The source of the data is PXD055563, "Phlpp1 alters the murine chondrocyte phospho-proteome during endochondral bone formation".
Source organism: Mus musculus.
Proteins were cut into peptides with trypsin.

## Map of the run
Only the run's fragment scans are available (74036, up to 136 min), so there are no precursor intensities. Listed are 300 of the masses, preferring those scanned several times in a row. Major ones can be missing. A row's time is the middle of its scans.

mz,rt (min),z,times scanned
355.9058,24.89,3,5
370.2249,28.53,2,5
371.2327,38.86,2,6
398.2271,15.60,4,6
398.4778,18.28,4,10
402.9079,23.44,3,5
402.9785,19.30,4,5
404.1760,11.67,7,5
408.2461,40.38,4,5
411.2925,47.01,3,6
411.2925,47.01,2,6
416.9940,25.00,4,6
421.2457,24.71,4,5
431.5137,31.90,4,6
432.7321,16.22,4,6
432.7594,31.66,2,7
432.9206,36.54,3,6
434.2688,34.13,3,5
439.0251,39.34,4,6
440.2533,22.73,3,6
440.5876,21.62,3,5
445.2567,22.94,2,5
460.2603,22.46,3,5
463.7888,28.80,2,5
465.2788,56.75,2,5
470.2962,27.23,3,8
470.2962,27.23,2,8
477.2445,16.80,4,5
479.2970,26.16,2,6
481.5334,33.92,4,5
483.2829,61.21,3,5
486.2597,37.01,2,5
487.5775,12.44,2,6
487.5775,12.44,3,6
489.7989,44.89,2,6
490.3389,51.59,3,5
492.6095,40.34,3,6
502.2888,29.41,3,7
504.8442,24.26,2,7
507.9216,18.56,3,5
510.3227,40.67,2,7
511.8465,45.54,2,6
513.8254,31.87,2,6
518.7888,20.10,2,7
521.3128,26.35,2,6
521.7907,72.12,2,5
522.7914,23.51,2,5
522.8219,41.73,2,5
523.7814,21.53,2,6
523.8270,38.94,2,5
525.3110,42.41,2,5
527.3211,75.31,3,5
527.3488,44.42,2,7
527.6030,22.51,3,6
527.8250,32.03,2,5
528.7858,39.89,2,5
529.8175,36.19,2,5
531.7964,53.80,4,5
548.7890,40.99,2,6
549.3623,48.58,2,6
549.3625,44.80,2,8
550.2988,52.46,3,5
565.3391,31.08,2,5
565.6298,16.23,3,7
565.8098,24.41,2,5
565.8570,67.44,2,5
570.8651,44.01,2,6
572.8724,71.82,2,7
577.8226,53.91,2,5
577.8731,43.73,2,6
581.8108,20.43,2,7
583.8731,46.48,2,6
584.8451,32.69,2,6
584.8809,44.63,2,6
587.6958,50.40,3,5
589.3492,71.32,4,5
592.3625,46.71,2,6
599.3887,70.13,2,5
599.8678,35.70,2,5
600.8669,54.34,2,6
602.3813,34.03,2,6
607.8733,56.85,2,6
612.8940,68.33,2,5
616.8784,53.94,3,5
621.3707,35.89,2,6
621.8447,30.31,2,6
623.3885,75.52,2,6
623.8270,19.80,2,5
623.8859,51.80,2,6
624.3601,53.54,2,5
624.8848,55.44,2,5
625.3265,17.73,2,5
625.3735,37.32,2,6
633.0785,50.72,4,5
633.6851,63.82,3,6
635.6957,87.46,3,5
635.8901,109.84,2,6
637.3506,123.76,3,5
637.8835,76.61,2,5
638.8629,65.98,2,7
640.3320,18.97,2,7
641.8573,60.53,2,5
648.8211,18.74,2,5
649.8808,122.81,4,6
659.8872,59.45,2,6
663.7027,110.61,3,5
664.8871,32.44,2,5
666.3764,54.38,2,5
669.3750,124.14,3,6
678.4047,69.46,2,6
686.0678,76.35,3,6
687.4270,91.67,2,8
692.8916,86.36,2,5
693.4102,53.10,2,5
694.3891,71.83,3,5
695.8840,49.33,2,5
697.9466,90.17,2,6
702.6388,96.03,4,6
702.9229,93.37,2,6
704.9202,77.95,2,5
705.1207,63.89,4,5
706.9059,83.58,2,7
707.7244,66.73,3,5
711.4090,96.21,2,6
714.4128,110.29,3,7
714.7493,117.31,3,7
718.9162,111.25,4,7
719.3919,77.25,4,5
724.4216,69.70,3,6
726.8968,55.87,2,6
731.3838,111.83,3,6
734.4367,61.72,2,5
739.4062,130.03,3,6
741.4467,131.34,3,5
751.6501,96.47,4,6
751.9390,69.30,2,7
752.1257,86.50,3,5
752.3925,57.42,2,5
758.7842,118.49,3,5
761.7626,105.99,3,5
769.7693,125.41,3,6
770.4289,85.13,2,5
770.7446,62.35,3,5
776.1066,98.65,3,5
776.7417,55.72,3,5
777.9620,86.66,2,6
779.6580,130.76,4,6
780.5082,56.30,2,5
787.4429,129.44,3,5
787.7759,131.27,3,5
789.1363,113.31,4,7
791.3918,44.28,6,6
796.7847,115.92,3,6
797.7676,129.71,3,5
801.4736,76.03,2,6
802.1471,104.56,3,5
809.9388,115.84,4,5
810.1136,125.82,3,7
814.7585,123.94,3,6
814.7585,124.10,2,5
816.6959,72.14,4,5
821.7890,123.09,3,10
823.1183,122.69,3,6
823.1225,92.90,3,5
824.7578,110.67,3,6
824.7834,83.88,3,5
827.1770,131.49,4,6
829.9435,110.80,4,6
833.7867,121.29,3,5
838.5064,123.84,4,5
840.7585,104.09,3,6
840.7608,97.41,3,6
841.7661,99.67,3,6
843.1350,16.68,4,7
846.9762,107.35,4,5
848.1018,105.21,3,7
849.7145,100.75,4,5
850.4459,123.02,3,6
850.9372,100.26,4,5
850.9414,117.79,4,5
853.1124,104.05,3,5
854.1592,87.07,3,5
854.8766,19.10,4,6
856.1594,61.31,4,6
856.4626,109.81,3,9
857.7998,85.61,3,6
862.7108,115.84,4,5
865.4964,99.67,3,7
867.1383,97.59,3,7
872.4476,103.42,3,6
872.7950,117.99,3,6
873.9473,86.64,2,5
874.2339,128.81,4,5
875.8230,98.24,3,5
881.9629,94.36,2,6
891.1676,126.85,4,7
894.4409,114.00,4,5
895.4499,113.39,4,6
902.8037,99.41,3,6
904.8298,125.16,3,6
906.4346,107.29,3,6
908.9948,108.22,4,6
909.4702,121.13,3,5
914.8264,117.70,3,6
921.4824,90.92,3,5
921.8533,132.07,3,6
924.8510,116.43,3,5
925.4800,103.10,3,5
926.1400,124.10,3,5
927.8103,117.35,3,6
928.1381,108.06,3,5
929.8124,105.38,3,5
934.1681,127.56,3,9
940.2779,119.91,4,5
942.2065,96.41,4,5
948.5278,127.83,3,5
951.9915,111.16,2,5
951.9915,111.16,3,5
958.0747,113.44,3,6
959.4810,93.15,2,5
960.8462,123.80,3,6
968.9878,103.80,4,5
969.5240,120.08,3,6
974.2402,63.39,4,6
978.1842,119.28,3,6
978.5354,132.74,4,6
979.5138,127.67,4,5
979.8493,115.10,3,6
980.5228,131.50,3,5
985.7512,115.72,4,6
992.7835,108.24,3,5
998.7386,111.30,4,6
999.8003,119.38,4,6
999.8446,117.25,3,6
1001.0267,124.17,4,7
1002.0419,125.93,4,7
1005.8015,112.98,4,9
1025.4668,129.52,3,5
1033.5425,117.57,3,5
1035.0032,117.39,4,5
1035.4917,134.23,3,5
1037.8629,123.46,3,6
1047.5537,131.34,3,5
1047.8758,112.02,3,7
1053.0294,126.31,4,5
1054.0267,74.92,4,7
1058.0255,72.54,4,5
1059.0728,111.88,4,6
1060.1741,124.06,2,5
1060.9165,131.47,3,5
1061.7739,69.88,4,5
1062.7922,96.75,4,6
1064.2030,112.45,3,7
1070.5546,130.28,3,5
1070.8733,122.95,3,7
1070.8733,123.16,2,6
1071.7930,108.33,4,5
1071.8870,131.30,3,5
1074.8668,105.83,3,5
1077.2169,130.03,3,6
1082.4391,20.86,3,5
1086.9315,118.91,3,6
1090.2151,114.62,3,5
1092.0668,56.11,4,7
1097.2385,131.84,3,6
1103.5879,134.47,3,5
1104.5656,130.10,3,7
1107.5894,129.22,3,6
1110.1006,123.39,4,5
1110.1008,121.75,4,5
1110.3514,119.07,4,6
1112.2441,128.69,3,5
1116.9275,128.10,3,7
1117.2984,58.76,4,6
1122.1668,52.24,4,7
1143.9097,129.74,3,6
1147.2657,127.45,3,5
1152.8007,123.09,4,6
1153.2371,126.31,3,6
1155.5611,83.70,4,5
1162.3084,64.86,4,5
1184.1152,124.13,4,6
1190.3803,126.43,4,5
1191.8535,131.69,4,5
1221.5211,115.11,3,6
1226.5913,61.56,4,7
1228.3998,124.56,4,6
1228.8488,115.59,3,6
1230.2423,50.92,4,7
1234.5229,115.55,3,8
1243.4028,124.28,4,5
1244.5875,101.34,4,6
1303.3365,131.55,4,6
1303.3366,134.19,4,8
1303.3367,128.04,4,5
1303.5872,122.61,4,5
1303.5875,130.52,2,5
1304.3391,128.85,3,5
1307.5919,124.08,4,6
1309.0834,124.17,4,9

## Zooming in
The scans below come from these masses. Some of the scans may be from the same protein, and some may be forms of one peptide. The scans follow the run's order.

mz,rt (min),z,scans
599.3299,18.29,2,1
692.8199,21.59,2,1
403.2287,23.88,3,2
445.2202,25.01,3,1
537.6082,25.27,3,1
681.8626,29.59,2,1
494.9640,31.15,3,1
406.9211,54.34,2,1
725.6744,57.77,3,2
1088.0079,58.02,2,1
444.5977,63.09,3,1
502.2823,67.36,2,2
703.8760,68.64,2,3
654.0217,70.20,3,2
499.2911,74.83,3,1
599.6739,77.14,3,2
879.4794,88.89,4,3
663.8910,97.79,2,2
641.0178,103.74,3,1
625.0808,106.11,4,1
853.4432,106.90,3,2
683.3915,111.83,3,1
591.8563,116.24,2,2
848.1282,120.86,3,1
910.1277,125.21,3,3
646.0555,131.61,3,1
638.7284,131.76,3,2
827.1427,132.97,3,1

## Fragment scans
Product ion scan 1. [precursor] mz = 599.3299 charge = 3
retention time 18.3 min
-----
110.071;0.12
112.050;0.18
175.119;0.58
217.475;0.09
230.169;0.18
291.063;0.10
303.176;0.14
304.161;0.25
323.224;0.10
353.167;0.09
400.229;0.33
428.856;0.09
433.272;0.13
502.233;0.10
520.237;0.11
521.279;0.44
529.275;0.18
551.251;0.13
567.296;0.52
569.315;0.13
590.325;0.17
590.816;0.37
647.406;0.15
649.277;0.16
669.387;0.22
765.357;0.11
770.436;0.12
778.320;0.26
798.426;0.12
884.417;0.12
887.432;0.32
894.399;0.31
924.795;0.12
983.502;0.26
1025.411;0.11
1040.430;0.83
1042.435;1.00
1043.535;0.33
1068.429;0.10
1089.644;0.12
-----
ID: not identified

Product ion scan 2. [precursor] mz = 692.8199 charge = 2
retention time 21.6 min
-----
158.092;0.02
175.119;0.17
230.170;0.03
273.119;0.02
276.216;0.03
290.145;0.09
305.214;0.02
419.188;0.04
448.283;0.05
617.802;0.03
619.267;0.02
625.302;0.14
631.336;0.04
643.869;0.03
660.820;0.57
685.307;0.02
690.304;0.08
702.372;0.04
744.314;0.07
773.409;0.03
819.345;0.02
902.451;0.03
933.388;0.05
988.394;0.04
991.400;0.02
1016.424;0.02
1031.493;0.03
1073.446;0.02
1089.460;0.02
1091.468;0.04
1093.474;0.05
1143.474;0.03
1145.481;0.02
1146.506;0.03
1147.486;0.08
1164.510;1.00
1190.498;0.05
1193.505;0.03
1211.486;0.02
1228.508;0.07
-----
ID: (+304.21)-M(+15.99)NEAAEEDR (near certain, 99%)
Identified fragments: 660.820 is precursor-64^2+, 175.119 is y1, 290.145 is y2, 690.304 is y6, 933.388 is y8, 419.188 is y3, 702.372 is b4-64, 631.336 is b3-64, 902.451 is b6-64, 1031.493 is b7-64, 773.409 is b5-64, 273.119 is y2-17, 619.267 is y5, 819.345 is y7, 158.092 is y1-17, 305.214 is tag ion

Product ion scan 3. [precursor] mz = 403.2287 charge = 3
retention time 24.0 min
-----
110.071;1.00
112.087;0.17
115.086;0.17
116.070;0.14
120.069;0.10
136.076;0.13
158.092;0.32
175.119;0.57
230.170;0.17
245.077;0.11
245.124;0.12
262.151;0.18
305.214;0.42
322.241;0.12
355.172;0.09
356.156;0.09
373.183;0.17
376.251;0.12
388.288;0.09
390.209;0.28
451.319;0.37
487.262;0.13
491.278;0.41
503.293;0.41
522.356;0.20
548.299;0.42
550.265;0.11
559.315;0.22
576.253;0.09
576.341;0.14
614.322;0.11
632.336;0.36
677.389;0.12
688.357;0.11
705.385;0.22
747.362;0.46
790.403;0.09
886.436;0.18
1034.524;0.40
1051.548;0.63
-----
ID: (+304.21)-RDELQSR (near certain, 99%)
Identified fragments: 175.119 is y1, 747.362 is y6, 305.214 is tag ion, 503.293 is y4, 632.336 is y5, 158.092 is y1-17, 390.209 is y3, 559.315 is b2-17, 705.385 is b3, 262.151 is y2, 112.087 is imm R-17, 373.183 is y3-17, 576.341 is b2, 245.124 is y2-17, 677.389 is a3, 614.322 is y5-18, 688.357 is b3-17

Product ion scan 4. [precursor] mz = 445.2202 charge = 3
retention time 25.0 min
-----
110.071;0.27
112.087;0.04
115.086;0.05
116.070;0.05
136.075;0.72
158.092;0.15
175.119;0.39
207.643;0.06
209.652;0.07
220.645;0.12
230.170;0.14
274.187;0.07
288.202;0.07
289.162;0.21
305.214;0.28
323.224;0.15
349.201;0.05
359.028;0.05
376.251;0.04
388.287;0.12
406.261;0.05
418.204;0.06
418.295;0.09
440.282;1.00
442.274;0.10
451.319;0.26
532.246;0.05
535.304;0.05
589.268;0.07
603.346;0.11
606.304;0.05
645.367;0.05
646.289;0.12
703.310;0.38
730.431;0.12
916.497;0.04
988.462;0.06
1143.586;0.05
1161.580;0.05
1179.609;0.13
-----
ID: (+304.21)-YYGGGNEGGR (near certain, 99%)
Identified fragments: 440.282 is a1, 136.075 is imm Y, 175.119 is y1, 703.310 is y8, 305.214 is tag ion, 289.162 is y3, 158.092 is y1-17, 646.289 is y7, 603.346 is a2, 589.268 is y6, 418.204 is y4, 532.246 is y5, 112.087 is imm R-17

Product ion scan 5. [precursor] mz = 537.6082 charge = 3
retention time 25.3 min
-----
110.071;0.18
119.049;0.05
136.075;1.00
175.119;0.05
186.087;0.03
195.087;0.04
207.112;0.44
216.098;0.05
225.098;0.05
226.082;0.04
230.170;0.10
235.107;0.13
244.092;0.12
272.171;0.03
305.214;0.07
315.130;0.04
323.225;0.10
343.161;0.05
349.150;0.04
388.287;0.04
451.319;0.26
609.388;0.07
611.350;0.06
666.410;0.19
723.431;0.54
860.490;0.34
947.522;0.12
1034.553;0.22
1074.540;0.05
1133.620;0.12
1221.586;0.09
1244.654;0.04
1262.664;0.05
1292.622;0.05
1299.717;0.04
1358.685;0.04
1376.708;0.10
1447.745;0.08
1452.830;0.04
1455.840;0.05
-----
ID: YANEVSSHGGASK(+304.21) (near certain, 99%)
Identified fragments: 136.075 is imm Y, 723.431 is y5, 207.112 is a2, 860.490 is y6, 451.319 is y1, 1034.553 is y8, 666.410 is y4, 110.071 is imm H, 235.107 is b2, 1133.620 is y9, 947.522 is y7, 244.092 is int. NE, 1376.708 is y11, 1447.745 is y12, 609.388 is y3, 305.214 is tag ion, 1262.664 is y10, 343.161 is int. NEV, 216.098 is int. GAS, 225.098 is int. SH, 315.130 is int. ANE, 195.087 is int. HG, 349.150 is b3, 226.082 is int. NE-18, 1244.654 is y10-18, 1358.685 is y11-18, 186.087 is int. AN

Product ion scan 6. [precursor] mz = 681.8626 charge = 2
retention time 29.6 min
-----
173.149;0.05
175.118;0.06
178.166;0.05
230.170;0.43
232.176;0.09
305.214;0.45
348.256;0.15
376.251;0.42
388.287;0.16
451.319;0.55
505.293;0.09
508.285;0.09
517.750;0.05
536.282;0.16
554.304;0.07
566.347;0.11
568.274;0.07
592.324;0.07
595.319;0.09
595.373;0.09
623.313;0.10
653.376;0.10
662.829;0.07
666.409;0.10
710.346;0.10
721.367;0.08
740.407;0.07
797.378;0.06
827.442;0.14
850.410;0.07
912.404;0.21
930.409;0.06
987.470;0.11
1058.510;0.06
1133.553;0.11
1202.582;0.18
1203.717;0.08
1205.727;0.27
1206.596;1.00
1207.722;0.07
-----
ID: (+304.21)-AC(+57.02)SSSDK(+304.21) (near certain, 99%)
Identified fragments: 451.319 is y1, 305.214 is tag ion, 376.251 is b1, 912.404 is b6, 536.282 is b2, 348.256 is a1, 827.442 is y5, 566.347 is y2, 987.470 is y6, 623.313 is b3, 653.376 is y3, 710.346 is b4, 595.319 is a3, 508.285 is a2, 740.407 is y4, 797.378 is b5

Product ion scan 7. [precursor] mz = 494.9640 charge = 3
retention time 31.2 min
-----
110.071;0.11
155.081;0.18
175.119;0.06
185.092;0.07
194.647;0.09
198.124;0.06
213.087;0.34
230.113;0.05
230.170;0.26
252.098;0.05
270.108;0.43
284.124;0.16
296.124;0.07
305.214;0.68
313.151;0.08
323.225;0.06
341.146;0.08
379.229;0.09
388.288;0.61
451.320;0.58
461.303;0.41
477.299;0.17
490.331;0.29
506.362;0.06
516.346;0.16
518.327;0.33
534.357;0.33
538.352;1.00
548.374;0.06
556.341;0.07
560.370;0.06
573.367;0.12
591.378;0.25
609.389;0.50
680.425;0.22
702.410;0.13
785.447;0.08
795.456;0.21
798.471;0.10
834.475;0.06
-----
ID: TK(+304.21)GPDAASK(+304.21) (near certain, 99%)
Identified fragments: 538.352 is y2, 305.214 is tag ion, 451.320 is y1, 609.389 is y3, 270.108 is int. GPD, 213.087 is int. PD, 534.357 is b2, 490.331 is int. K(+304.21)G, 591.378 is b3, 680.425 is y4, 795.456 is y5, 155.081 is int. GP, 284.124 is int. PDA, 516.346 is b2-18, 702.410 is int. K(+304.21)GPD, 573.367 is b3-18, 785.447 is b5-18, 341.146 is int. GPDA, 185.092 is int. PD-28, 506.362 is a2, 230.113 is int. AAS

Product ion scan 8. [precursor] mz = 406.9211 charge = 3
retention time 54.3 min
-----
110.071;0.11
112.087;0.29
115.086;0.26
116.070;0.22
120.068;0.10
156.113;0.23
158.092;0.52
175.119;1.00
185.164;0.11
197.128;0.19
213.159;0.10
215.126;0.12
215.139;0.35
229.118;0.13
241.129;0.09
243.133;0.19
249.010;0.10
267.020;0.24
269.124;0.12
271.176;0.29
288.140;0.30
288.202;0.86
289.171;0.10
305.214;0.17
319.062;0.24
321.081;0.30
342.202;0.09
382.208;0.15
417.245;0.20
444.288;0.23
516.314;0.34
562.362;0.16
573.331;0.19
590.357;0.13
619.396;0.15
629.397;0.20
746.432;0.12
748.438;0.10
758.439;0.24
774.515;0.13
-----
ID: (+304.21)-RELVELR (near certain, 99%)
Identified fragments: 175.119 is y1, 288.202 is y2, 158.092 is y1-17, 215.139 is int. EL-28, 516.314 is y4, 271.176 is y2-17, 112.087 is imm R-17, 758.439 is y6, 629.397 is y5, 417.245 is y3, 243.133 is int. EL, 573.331 is b2-17, 305.214 is tag ion, 562.362 is a2, 229.118 is int. VE, 590.357 is b2, 185.164 is int. LV-28, 213.159 is int. LV, 342.202 is int. ELV

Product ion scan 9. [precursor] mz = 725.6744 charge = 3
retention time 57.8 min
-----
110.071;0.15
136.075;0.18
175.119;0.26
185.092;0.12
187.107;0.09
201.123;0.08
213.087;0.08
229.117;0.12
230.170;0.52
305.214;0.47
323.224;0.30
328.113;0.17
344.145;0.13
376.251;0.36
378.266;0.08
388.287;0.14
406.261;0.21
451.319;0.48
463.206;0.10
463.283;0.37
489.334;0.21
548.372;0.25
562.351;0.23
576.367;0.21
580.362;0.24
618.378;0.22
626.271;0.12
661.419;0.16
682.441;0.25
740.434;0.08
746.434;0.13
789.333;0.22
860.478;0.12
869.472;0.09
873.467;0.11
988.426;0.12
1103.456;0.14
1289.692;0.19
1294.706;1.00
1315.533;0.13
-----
ID: (+304.21)-ALEQNPDDAQYYC(+57.02)QR (near certain, 99%)
Identified fragments: 305.214 is tag ion, 376.251 is b1, 175.119 is y1, 789.333 is y5, 618.378 is b3, 489.334 is b2, 136.075 is imm Y, 328.113 is int. PDD, 1103.456 is y8, 1315.533 is y10, 746.434 is b4, 626.271 is y4, 988.426 is y7, 860.478 is b5, 463.206 is y3

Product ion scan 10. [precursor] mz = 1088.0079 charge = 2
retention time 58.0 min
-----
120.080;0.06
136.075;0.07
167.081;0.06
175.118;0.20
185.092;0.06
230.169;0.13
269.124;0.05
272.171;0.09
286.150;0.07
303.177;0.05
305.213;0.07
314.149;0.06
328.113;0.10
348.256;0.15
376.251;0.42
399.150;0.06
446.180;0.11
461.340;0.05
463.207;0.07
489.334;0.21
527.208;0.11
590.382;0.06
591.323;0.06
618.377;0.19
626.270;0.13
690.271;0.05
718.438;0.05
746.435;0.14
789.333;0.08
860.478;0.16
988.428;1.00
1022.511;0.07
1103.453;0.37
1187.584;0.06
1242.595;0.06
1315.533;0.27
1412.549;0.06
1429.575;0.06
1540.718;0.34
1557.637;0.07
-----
The same neutral mass as scan 9, at another charge and at about the same time. Shared peaks include scan 9's b5, y1, y3, y4, y5, y7, y8 and y10.
ID: (+304.21)-ALEQNPDDAQYYC(+57.02)QR (near certain, 99%)
Identified fragments: 988.428 is y7, 376.251 is b1, 1103.453 is y8, 1315.533 is y10, 489.334 is b2, 175.118 is y1, 618.377 is b3, 860.478 is b5, 348.256 is a1, 746.435 is b4, 626.270 is y4, 446.180 is y3-17, 527.208 is int. PDDAQ, 328.113 is int. PDD, 789.333 is y5, 1557.637 is y12, 136.075 is imm Y, 286.150 is y2-17, 305.213 is tag ion, 463.207 is y3, 399.150 is int. PDDA, 1429.575 is y11, 1187.584 is b8, 1412.549 is y11-17, 590.382 is a3, 303.177 is y2, 718.438 is a4, 690.271 is int. PDDAQY, 461.340 is a2

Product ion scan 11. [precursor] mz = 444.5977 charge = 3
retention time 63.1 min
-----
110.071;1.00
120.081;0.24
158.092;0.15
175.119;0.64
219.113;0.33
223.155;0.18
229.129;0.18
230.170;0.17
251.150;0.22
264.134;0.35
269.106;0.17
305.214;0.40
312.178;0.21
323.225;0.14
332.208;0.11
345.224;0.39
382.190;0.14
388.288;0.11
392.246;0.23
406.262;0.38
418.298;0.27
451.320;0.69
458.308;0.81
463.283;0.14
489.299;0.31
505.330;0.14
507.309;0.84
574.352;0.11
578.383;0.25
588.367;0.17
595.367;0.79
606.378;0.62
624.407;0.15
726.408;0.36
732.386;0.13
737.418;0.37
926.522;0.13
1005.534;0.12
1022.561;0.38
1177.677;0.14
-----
ID: (+304.21)-TTVMHLVAR (near certain, 99%)
Identified fragments: 110.071 is imm H, 507.309 is b2, 458.308 is y4, 595.367 is y5, 175.119 is y1, 606.378 is b3, 305.214 is tag ion, 345.224 is y3, 406.262 is b1, 737.418 is b4, 726.408 is y6, 489.299 is b2-18, 578.383 is a3, 251.150 is int. HL, 229.129 is y2-17, 223.155 is int. HL-28, 588.367 is b3-18, 269.106 is int. MH, 158.092 is y1-17, 382.190 is int. MHL, 926.522 is y8

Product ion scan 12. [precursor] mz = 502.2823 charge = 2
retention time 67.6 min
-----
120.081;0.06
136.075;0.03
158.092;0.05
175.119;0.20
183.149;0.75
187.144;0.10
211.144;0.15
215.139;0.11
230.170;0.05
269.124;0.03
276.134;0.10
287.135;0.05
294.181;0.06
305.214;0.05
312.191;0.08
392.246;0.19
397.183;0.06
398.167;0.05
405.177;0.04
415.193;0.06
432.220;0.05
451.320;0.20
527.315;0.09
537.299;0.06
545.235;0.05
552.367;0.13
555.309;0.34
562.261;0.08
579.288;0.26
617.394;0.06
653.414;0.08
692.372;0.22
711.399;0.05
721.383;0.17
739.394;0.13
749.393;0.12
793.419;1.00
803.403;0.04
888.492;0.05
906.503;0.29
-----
ID: unassigned

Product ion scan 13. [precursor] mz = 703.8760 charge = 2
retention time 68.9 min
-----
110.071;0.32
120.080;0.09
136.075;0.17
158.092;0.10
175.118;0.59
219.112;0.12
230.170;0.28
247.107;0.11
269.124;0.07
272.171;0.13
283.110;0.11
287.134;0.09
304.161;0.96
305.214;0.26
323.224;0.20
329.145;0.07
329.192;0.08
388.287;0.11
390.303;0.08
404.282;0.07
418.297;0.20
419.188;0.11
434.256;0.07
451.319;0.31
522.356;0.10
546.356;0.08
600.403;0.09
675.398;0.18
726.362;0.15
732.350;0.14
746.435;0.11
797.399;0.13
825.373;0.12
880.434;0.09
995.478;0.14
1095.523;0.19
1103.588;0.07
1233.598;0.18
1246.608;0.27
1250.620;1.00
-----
ID: (+304.21)-LQEALEDER (near certain, 99%)
Identified fragments: 304.161 is y2, 175.118 is y1, 305.214 is tag ion, 418.297 is b1, 675.398 is b3, 732.350 is y6, 746.435 is b4, 419.188 is y3, 158.092 is y1-17, 287.134 is y2-17, 546.356 is b2, 390.303 is a1, 329.145 is int. QEA, 1103.588 is b7

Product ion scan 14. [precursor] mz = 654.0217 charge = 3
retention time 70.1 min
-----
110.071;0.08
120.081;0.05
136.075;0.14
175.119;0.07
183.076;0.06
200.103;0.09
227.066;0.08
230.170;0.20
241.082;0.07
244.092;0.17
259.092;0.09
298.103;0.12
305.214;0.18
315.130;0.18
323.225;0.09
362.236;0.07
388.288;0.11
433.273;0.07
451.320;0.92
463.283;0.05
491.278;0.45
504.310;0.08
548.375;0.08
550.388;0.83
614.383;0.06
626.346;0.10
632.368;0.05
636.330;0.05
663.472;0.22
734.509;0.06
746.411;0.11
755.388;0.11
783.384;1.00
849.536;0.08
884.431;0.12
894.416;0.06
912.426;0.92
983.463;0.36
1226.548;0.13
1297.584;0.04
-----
ID: (+304.21)-GEYEEAQDAIVK(+304.21) (near certain, 99%)
Identified fragments: 783.384 is b4, 912.426 is b5, 451.320 is y1, 550.388 is y2, 491.278 is b2, 983.463 is b6, 663.472 is y3, 305.214 is tag ion, 315.130 is int. AQD, 244.092 is int. QD, 136.075 is imm Y, 1226.548 is b8, 884.431 is a5, 755.388 is a4, 626.346 is a3, 259.092 is int. EE, 200.103 is int. AQ, 849.536 is y5, 362.236 is b1, 241.082 is int. EE-18, 734.509 is y4, 894.416 is b5-18, 636.330 is b3-18, 463.283 is a2, 1297.584 is b9

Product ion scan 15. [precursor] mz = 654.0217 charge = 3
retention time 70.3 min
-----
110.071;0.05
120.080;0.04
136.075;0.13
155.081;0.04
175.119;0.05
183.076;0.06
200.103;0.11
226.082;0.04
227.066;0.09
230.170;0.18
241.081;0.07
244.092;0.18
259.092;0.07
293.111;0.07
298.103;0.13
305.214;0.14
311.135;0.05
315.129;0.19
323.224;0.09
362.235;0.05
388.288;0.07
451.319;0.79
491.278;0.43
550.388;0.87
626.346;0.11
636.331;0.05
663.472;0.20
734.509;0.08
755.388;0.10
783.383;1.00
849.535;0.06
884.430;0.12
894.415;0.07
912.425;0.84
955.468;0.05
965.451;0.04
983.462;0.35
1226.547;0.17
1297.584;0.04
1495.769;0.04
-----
The same precursor as scan 14 and at about the same time. The peaks in common include that scan's b6, b8, b9, y1, y2, y3, y4 and y5.
ID: (+304.21)-GEYEEAQDAIVK(+304.21) (near certain, 99%)
Identified fragments: 783.383 is b4, 550.388 is y2, 912.425 is b5, 451.319 is y1, 491.278 is b2, 983.462 is b6, 663.472 is y3, 315.129 is int. AQD, 244.092 is int. QD, 1226.547 is b8, 305.214 is tag ion, 136.075 is imm Y, 884.430 is a5, 200.103 is int. AQ, 626.346 is a3, 755.388 is a4, 734.509 is y4, 894.415 is b5-18, 259.092 is int. EE, 241.081 is int. EE-18, 293.111 is int. EY, 849.535 is y5, 362.235 is b1, 636.331 is b3-18, 955.468 is a6, 1297.584 is b9, 965.451 is b6-18

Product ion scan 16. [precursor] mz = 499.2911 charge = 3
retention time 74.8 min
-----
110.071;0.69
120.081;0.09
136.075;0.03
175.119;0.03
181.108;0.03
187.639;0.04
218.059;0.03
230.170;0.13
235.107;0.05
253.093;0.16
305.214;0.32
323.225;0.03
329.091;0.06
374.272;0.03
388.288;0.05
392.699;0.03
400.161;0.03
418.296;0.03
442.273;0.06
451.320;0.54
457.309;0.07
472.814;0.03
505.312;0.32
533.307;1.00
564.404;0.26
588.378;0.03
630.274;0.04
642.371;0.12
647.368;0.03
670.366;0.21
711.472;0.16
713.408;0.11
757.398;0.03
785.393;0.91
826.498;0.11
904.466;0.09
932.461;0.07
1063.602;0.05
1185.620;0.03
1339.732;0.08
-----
ID: (+304.21)-PMHDFLK(+304.21) (near certain, 99%)
Identified fragments: 533.307 is b2, 785.393 is b4, 110.071 is imm H, 451.320 is y1, 305.214 is tag ion, 505.312 is a2, 564.404 is y2, 670.366 is b3, 253.093 is int. HD, 711.472 is y3, 642.371 is a3, 826.498 is y4, 120.081 is imm F, 904.466 is a5, 932.461 is b5, 374.272 is a1, 757.398 is a4, 400.161 is int. HDF

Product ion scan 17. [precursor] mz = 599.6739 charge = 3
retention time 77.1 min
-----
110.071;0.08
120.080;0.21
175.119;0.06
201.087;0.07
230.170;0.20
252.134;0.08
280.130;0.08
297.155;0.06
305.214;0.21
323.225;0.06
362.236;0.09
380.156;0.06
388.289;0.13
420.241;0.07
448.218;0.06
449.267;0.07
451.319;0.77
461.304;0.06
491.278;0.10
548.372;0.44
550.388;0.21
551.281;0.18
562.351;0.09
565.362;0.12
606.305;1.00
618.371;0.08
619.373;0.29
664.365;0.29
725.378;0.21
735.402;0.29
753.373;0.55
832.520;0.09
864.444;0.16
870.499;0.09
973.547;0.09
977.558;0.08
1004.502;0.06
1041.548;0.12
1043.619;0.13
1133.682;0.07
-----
ID: (+304.21)-DMIAEASQVPK(+304.21) (near certain, 99%)
Identified fragments: 451.319 is y1, 548.372 is y2, 735.402 is b4, 664.365 is b3, 305.214 is tag ion, 551.281 is b2, 864.444 is b5, 420.241 is b1, 1004.502 is b7-18
Apparently also in the isolation window: (+304.21)-GSLGPPGPPGLGGK(+304.21), 3+, precursor 600.36. Ions: 449.267 is b2, 562.351 is b3, 565.362 is y3, 619.373 is b4, 832.520 is y6, 870.499 is b7

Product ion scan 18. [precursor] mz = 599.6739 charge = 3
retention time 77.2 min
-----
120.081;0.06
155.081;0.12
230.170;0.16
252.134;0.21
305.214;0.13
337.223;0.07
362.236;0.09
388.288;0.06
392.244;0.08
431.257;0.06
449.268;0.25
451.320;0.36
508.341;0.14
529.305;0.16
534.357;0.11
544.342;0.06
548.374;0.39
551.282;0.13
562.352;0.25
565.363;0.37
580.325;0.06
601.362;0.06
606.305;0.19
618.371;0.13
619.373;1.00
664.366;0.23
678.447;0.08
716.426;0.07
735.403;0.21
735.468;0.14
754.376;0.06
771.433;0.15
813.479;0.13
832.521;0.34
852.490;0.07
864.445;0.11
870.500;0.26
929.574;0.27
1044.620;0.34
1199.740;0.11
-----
The same precursor as scan 17 and at about the same time. Shared peaks include that scan's b2, b3, b4, b5, y1 and y2.
ID: (+304.21)-DMIAEASQVPK(+304.21) (near certain, 99%)
Identified fragments: 548.374 is y2, 451.320 is y1, 664.366 is b3, 735.403 is b4, 305.214 is tag ion, 551.282 is b2, 864.445 is b5, 392.244 is a1
Apparently also in the isolation window: (+304.21)-GSLGPPGPPGLGGK(+304.21), 3+, precursor 600.36. Ions: 449.268 is b2, 508.341 is y2, 562.352 is b3, 565.363 is y3, 619.373 is b4, 678.447 is y4, 716.426 is b5, 735.468 is y5, 813.479 is b6, 832.521 is y6, 870.500 is b7, 929.574 is y7

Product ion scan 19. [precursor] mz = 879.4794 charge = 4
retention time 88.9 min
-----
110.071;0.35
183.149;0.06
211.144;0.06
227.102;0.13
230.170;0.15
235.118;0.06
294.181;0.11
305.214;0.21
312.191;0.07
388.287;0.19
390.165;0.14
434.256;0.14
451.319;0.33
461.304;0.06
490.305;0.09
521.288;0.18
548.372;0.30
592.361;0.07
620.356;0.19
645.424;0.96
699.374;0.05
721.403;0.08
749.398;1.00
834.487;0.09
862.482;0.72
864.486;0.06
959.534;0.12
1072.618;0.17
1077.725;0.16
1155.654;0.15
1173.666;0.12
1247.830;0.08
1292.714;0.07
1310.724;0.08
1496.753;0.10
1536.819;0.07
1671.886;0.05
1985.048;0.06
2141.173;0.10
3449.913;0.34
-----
ID: (+304.21)-ESVELPLTHPEYYEEM(+15.99)GIK(+304.21)PPK(+304.21) (near certain, 99%)
Identified fragments: 749.398 is b4, 645.424 is y3, 862.482 is b5, 110.071 is imm H, 451.319 is y1, 548.372 is y2, 305.214 is tag ion, 620.356 is b3, 521.288 is b2, 1072.618 is b7, 1077.725 is y4, 1155.654 is b8-18, 434.256 is b1, 390.165 is int. PEY, 227.102 is int. PE, 1173.666 is b8, 959.534 is b6, 294.181 is int. PLT-18, 2141.173 is y13-64, 834.487 is a5, 1310.724 is b9, 721.403 is a4, 1247.830 is y6, 592.361 is a3, 1292.714 is b9-18, 312.191 is int. PLT, 1536.819 is b11, 183.149 is int. LP-28, 235.118 is int. HP, 211.144 is int. LP

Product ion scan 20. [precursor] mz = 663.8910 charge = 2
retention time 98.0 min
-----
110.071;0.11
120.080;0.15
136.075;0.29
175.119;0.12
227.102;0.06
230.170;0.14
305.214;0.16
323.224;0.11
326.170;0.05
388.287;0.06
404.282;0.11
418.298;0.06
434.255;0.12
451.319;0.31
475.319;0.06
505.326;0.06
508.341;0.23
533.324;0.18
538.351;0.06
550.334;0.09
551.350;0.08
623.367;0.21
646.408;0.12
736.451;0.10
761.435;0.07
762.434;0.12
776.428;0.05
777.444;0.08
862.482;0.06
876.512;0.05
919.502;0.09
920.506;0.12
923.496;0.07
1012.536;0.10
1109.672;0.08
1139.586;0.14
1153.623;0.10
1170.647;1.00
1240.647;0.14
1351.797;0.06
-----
ID: (+304.21)-VFPEVLYR (near certain, 98%)
Identified fragments: 136.075 is imm Y, 305.214 is tag ion, 120.080 is imm F, 175.119 is y1, 404.282 is b1, 550.334 is y4, 777.444 is b4, 551.350 is b2, 923.496 is y7, 326.170 is int. PEV, 876.512 is b5, 776.428 is y6

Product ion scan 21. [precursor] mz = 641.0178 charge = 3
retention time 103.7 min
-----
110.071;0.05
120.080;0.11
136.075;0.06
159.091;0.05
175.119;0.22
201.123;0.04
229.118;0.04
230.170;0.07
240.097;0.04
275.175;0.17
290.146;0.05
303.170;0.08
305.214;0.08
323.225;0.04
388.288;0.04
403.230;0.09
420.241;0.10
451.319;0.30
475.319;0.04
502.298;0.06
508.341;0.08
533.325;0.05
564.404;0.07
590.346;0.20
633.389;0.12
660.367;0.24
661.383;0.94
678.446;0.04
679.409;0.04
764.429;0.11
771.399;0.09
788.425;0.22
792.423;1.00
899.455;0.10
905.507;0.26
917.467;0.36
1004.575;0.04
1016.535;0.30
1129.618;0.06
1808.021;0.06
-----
ID: (+304.21)-DLGAMIVEQGTVLDR (near certain, 99%)
Identified fragments: 792.423 is b5, 661.383 is b4, 917.467 is y8, 1016.535 is y9, 905.507 is b6, 660.367 is y6, 788.425 is y7, 175.119 is y1, 590.346 is b3, 633.389 is a4, 764.429 is a5, 420.241 is b1, 899.455 is y8-18, 771.399 is y7-17, 403.230 is y3, 305.214 is tag ion, 1129.618 is y10, 502.298 is y4, 533.325 is b2, 290.146 is y2, 1004.575 is b7, 229.118 is int. VE, 201.123 is int. TV

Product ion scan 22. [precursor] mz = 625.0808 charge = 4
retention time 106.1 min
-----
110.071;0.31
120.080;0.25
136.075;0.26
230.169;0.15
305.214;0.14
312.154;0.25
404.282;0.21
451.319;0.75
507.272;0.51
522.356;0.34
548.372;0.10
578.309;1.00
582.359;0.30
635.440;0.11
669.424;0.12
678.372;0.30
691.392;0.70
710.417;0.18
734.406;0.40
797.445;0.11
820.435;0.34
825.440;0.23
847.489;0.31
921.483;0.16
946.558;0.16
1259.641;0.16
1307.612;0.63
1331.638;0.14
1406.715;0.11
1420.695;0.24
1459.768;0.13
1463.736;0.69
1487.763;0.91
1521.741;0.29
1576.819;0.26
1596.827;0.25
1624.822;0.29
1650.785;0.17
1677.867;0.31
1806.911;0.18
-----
ID: not identified

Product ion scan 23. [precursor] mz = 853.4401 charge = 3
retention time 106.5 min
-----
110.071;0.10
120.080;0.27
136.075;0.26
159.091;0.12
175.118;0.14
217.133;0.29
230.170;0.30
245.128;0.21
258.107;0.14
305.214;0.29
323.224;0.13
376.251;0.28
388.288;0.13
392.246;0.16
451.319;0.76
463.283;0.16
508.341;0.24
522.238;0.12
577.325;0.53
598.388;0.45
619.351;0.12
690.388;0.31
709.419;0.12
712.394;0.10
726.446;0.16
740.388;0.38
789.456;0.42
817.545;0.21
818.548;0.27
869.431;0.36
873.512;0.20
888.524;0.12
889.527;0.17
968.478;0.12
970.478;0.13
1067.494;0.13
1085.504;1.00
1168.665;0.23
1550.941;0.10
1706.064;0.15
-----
ID: (+304.21)-SANYETDPFVQEFQFK(+304.21) (near certain, 99%)
Identified fragments: 1085.504 is b7, 451.319 is y1, 577.325 is b3, 598.388 is y2, 740.388 is b4, 869.431 is b5, 305.214 is tag ion, 217.133 is int. PF-28, 120.080 is imm F, 136.075 is imm Y, 245.128 is int. PF, 873.512 is y4, 463.283 is b2, 392.246 is b1, 726.446 is y3, 258.107 is int. QE, 970.478 is b6, 1067.494 is b7-18, 709.419 is y3-17, 712.394 is a4

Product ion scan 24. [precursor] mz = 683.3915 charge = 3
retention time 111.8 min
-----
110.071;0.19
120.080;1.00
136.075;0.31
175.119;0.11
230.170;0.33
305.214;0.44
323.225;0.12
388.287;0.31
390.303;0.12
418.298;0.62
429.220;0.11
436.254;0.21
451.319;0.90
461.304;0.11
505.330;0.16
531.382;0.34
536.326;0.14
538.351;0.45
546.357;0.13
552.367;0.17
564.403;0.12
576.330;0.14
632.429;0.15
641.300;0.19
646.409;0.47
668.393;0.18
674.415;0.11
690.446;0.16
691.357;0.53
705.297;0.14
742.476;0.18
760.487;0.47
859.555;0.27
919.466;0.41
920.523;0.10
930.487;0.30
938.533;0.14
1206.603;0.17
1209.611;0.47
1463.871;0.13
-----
ID: (+304.21)-IITQVFEM(+15.99)DISK(+304.21) (near certain, 99%)
Identified fragments: 120.080 is imm F, 451.319 is y1, 418.298 is b1, 760.487 is b4, 538.351 is y2, 305.214 is tag ion, 531.382 is b2, 859.555 is b5, 742.476 is b4-18, 632.429 is b3, 390.303 is a1

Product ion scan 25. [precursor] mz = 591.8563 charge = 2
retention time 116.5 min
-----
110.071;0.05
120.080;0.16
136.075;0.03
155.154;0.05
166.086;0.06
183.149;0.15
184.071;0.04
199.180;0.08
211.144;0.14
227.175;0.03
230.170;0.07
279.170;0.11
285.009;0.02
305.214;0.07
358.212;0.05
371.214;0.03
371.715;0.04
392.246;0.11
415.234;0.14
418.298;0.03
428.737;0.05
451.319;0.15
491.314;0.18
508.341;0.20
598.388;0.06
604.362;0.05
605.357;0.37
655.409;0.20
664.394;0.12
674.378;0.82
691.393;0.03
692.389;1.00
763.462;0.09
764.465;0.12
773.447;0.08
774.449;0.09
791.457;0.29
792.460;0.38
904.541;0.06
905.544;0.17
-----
ID: (+304.21)-SVNSVLLF (very likely, 95%)
Identified fragments: 692.389 is b4, 674.378 is b4-18, 605.357 is b3, 791.457 is b5, 491.314 is b2, 120.080 is imm F, 664.394 is a4, 279.170 is y2, 392.246 is b1, 763.462 is a5, 773.447 is b5-18, 199.180 is int. LL-28, 305.214 is tag ion, 166.086 is y1, 904.541 is b6, 227.175 is int. LL

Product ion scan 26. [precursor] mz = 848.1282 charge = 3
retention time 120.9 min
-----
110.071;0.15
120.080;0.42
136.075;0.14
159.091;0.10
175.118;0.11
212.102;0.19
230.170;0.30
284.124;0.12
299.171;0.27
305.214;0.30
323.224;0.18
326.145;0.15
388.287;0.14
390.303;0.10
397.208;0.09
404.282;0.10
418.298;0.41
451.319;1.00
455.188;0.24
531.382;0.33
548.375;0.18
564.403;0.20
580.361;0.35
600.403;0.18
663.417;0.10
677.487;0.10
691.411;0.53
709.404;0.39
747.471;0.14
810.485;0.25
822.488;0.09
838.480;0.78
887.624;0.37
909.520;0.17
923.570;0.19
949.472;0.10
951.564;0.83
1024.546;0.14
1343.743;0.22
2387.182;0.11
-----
ID: (+304.21)-LLC(+57.02)FLPNNELDSLEEK(+304.21) (near certain, 99%)
Identified fragments: 451.319 is y1, 951.564 is b5, 838.480 is b4, 691.411 is b3, 120.080 is imm F, 418.298 is b1, 709.404 is y3, 580.361 is y2, 531.382 is b2, 305.214 is tag ion, 810.485 is a4, 455.188 is int. PNNE, 923.570 is a5, 212.102 is int. PN, 909.520 is y5, 326.145 is int. PNN, 1024.546 is y6, 390.303 is a1, 663.417 is a3, 822.488 is y4

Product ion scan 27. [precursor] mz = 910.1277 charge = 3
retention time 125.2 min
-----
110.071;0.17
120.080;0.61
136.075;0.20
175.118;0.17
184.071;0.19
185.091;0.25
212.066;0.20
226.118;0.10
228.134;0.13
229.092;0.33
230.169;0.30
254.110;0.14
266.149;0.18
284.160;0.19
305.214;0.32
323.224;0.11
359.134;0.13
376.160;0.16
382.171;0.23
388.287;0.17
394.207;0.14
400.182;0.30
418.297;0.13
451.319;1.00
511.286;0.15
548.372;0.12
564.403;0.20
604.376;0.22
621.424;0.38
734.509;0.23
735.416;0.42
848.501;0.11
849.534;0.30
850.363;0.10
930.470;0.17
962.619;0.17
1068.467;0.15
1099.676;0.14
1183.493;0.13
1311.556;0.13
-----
ID: (+304.21)-WLMINIQNVQDFAC(+57.02)QC(+57.02)LNR via the M+1 peak (very likely, 85%); alternatively something unlisted (long shot, 15%)
Identified fragments: 120.080 is imm F, 735.416 is b3, 305.214 is tag ion, 604.376 is b2, 175.118 is y1, 1068.467 is y8, 1311.556 is y10, 1183.493 is y9, 848.501 is b4, 850.363 is y6

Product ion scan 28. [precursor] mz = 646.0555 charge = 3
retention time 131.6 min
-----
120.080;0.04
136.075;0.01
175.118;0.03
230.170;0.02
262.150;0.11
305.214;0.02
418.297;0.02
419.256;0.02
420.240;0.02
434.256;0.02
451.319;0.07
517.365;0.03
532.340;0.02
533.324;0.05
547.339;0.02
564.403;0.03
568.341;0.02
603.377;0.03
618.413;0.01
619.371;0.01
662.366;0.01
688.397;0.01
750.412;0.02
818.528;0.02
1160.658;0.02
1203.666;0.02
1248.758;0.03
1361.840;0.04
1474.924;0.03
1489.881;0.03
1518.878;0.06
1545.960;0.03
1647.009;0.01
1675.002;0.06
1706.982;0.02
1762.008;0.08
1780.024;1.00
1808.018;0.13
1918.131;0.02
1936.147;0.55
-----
ID: no confident match

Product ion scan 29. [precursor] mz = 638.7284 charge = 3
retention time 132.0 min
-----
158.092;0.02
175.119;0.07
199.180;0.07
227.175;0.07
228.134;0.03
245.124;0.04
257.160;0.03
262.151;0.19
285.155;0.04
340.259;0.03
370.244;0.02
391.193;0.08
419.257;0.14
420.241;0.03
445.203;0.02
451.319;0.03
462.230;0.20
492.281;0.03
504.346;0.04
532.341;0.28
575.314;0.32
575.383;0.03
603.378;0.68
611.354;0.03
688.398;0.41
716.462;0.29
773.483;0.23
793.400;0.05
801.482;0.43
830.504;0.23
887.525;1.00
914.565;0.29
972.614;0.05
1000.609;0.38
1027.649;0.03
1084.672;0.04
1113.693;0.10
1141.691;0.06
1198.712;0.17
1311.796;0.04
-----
ID: (+304.21)-NLALGGGLLLLLAESR (near certain, 99%)
Identified fragments: 887.525 is b7, 603.378 is b3, 801.482 is y7, 688.398 is y6, 1000.609 is b8, 575.314 is y5, 716.462 is b4, 914.565 is y8, 532.341 is b2, 773.483 is b5, 830.504 is b6, 462.230 is y4, 262.151 is y2, 1198.712 is y12, 419.257 is b1, 1113.693 is b9, 391.193 is y3, 227.175 is int. LL, 175.119 is y1, 199.180 is int. LL-28, 1141.691 is y11, 972.614 is a8, 285.155 is int. LGGG, 504.346 is a2, 1084.672 is y10, 1311.796 is y13, 245.124 is y2-17, 1027.649 is y9, 575.383 is a3, 228.134 is int. LGG, 340.259 is int. LLL, 445.203 is y4-17, 158.092 is y1-17

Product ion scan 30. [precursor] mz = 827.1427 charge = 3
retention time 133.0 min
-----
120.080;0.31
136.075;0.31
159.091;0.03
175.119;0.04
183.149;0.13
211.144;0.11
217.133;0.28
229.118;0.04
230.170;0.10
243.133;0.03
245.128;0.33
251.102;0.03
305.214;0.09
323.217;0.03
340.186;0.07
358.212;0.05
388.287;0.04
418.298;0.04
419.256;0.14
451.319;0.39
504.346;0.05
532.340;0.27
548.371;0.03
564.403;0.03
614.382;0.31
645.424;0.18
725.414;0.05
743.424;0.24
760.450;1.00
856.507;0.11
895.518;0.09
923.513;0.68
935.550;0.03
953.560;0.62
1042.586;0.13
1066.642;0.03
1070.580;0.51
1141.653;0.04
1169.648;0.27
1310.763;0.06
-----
ID: (+304.21)-NLIDYFVPFLPLEYK(+304.21) (near certain, 99%)
Identified fragments: 760.450 is b4, 923.513 is b5, 953.560 is y5, 1070.580 is b6, 451.319 is y1, 245.128 is int. PF, 614.382 is y2, 120.080 is imm F, 136.075 is imm Y, 217.133 is int. PF-28, 1169.648 is b7, 532.340 is b2, 743.424 is y3, 645.424 is b3, 419.256 is b1, 183.149 is int. LP-28, 1042.586 is a6, 211.144 is int. LP, 856.507 is y4, 895.518 is a5, 305.214 is tag ion, 340.186 is int. PLE, 1310.763 is y8, 358.212 is int. PFL, 504.346 is a2, 725.414 is y3-18, 1141.653 is a7, 229.118 is int. ID, 243.133 is int. LE, 935.550 is y5-18, 1066.642 is y6

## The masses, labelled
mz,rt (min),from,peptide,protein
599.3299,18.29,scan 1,no label,-
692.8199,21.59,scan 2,(+304.21)-M(+15.99)NEAAEEDR,Iws1
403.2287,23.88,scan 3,(+304.21)-RDELQSR,Tbc1d4
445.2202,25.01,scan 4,(+304.21)-YYGGGNEGGR,Hnrnpl
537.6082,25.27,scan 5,YANEVSSHGGASK(+304.21),Srp68
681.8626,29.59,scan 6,(+304.21)-AC(+57.02)SSSDK(+304.21),Ltn1
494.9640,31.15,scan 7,TK(+304.21)GPDAASK(+304.21),Psmc1
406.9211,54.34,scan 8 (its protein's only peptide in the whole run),(+304.21)-RELVELR,Tfg (rests on one peptide)
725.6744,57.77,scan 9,(+304.21)-ALEQNPDDAQYYC(+57.02)QR,Sugt1
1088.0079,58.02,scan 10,(+304.21)-ALEQNPDDAQYYC(+57.02)QR,Sugt1
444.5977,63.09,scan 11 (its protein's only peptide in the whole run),(+304.21)-TTVMHLVAR,Ubl3 (rests on one peptide)
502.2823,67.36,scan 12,no label,-
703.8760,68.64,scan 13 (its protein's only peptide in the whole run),(+304.21)-LQEALEDER,Swap70 (rests on one peptide)
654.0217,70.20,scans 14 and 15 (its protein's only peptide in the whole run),(+304.21)-GEYEEAQDAIVK(+304.21),Msh2 (rests on one peptide)
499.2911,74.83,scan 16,(+304.21)-PMHDFLK(+304.21),Surf4
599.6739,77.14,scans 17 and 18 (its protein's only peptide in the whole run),(+304.21)-DMIAEASQVPK(+304.21),Mrpl58 (rests on one peptide)
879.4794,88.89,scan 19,(+304.21)-ESVELPLTHPEYYEEM(+15.99)GIK(+304.21)PPK(+304.21),Psmc1
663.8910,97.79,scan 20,(+304.21)-VFPEVLYR,Lrrc40
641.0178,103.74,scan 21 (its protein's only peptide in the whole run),(+304.21)-DLGAMIVEQGTVLDR,Stx16 (rests on one peptide)
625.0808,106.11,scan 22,no label,-
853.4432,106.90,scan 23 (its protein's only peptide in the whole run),(+304.21)-SANYETDPFVQEFQFK(+304.21),Ago3 (rests on one peptide)
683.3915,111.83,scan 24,(+304.21)-IITQVFEM(+15.99)DISK(+304.21),Tbc1d4
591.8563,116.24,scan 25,(+304.21)-SVNSVLLF,Hnrnpl
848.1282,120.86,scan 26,(+304.21)-LLC(+57.02)FLPNNELDSLEEK(+304.21),Ltn1
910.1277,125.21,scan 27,(+304.21)-WLMINIQNVQDFAC(+57.02)QC(+57.02)LNR via the M+1 peak,Ubxn7
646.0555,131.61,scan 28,no label,-
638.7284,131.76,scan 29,(+304.21)-NLALGGGLLLLLAESR,Surf4
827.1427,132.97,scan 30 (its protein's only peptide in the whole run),(+304.21)-NLIDYFVPFLPLEYK(+304.21),Tor1a (rests on one peptide)

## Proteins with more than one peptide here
- Scans 3 and 24: 2 peptides of TBC1 domain family member 4 (Tbc1d4, Q8BYJ6). These scans cover residues 876-882 and 1168-1179 of its 1307 residues.
- Scans 4 and 25: 2 peptides of Heterogeneous nuclear ribonucleoprotein L (Hnrnpl, Q8R081). These scans cover residues 47-56 and 187-194 of its 586 residues.
- Scans 6 and 26: 2 peptides of E3 ubiquitin-protein ligase listerin (Ltn1, Q6A009). These scans cover residues 235-250 and 722-728 of its 1767 residues.
- Scans 7 and 19: 2 peptides of 26S proteasome regulatory subunit 4 (Psmc1, P62192). These scans cover residues 40-48 and 199-220 of its 440 residues.
- Scans 16 and 29: 2 peptides of Surfeit locus protein 4 (Surf4, Q64310). These scans cover residues 120-135 and 230-236 of its 269 residues.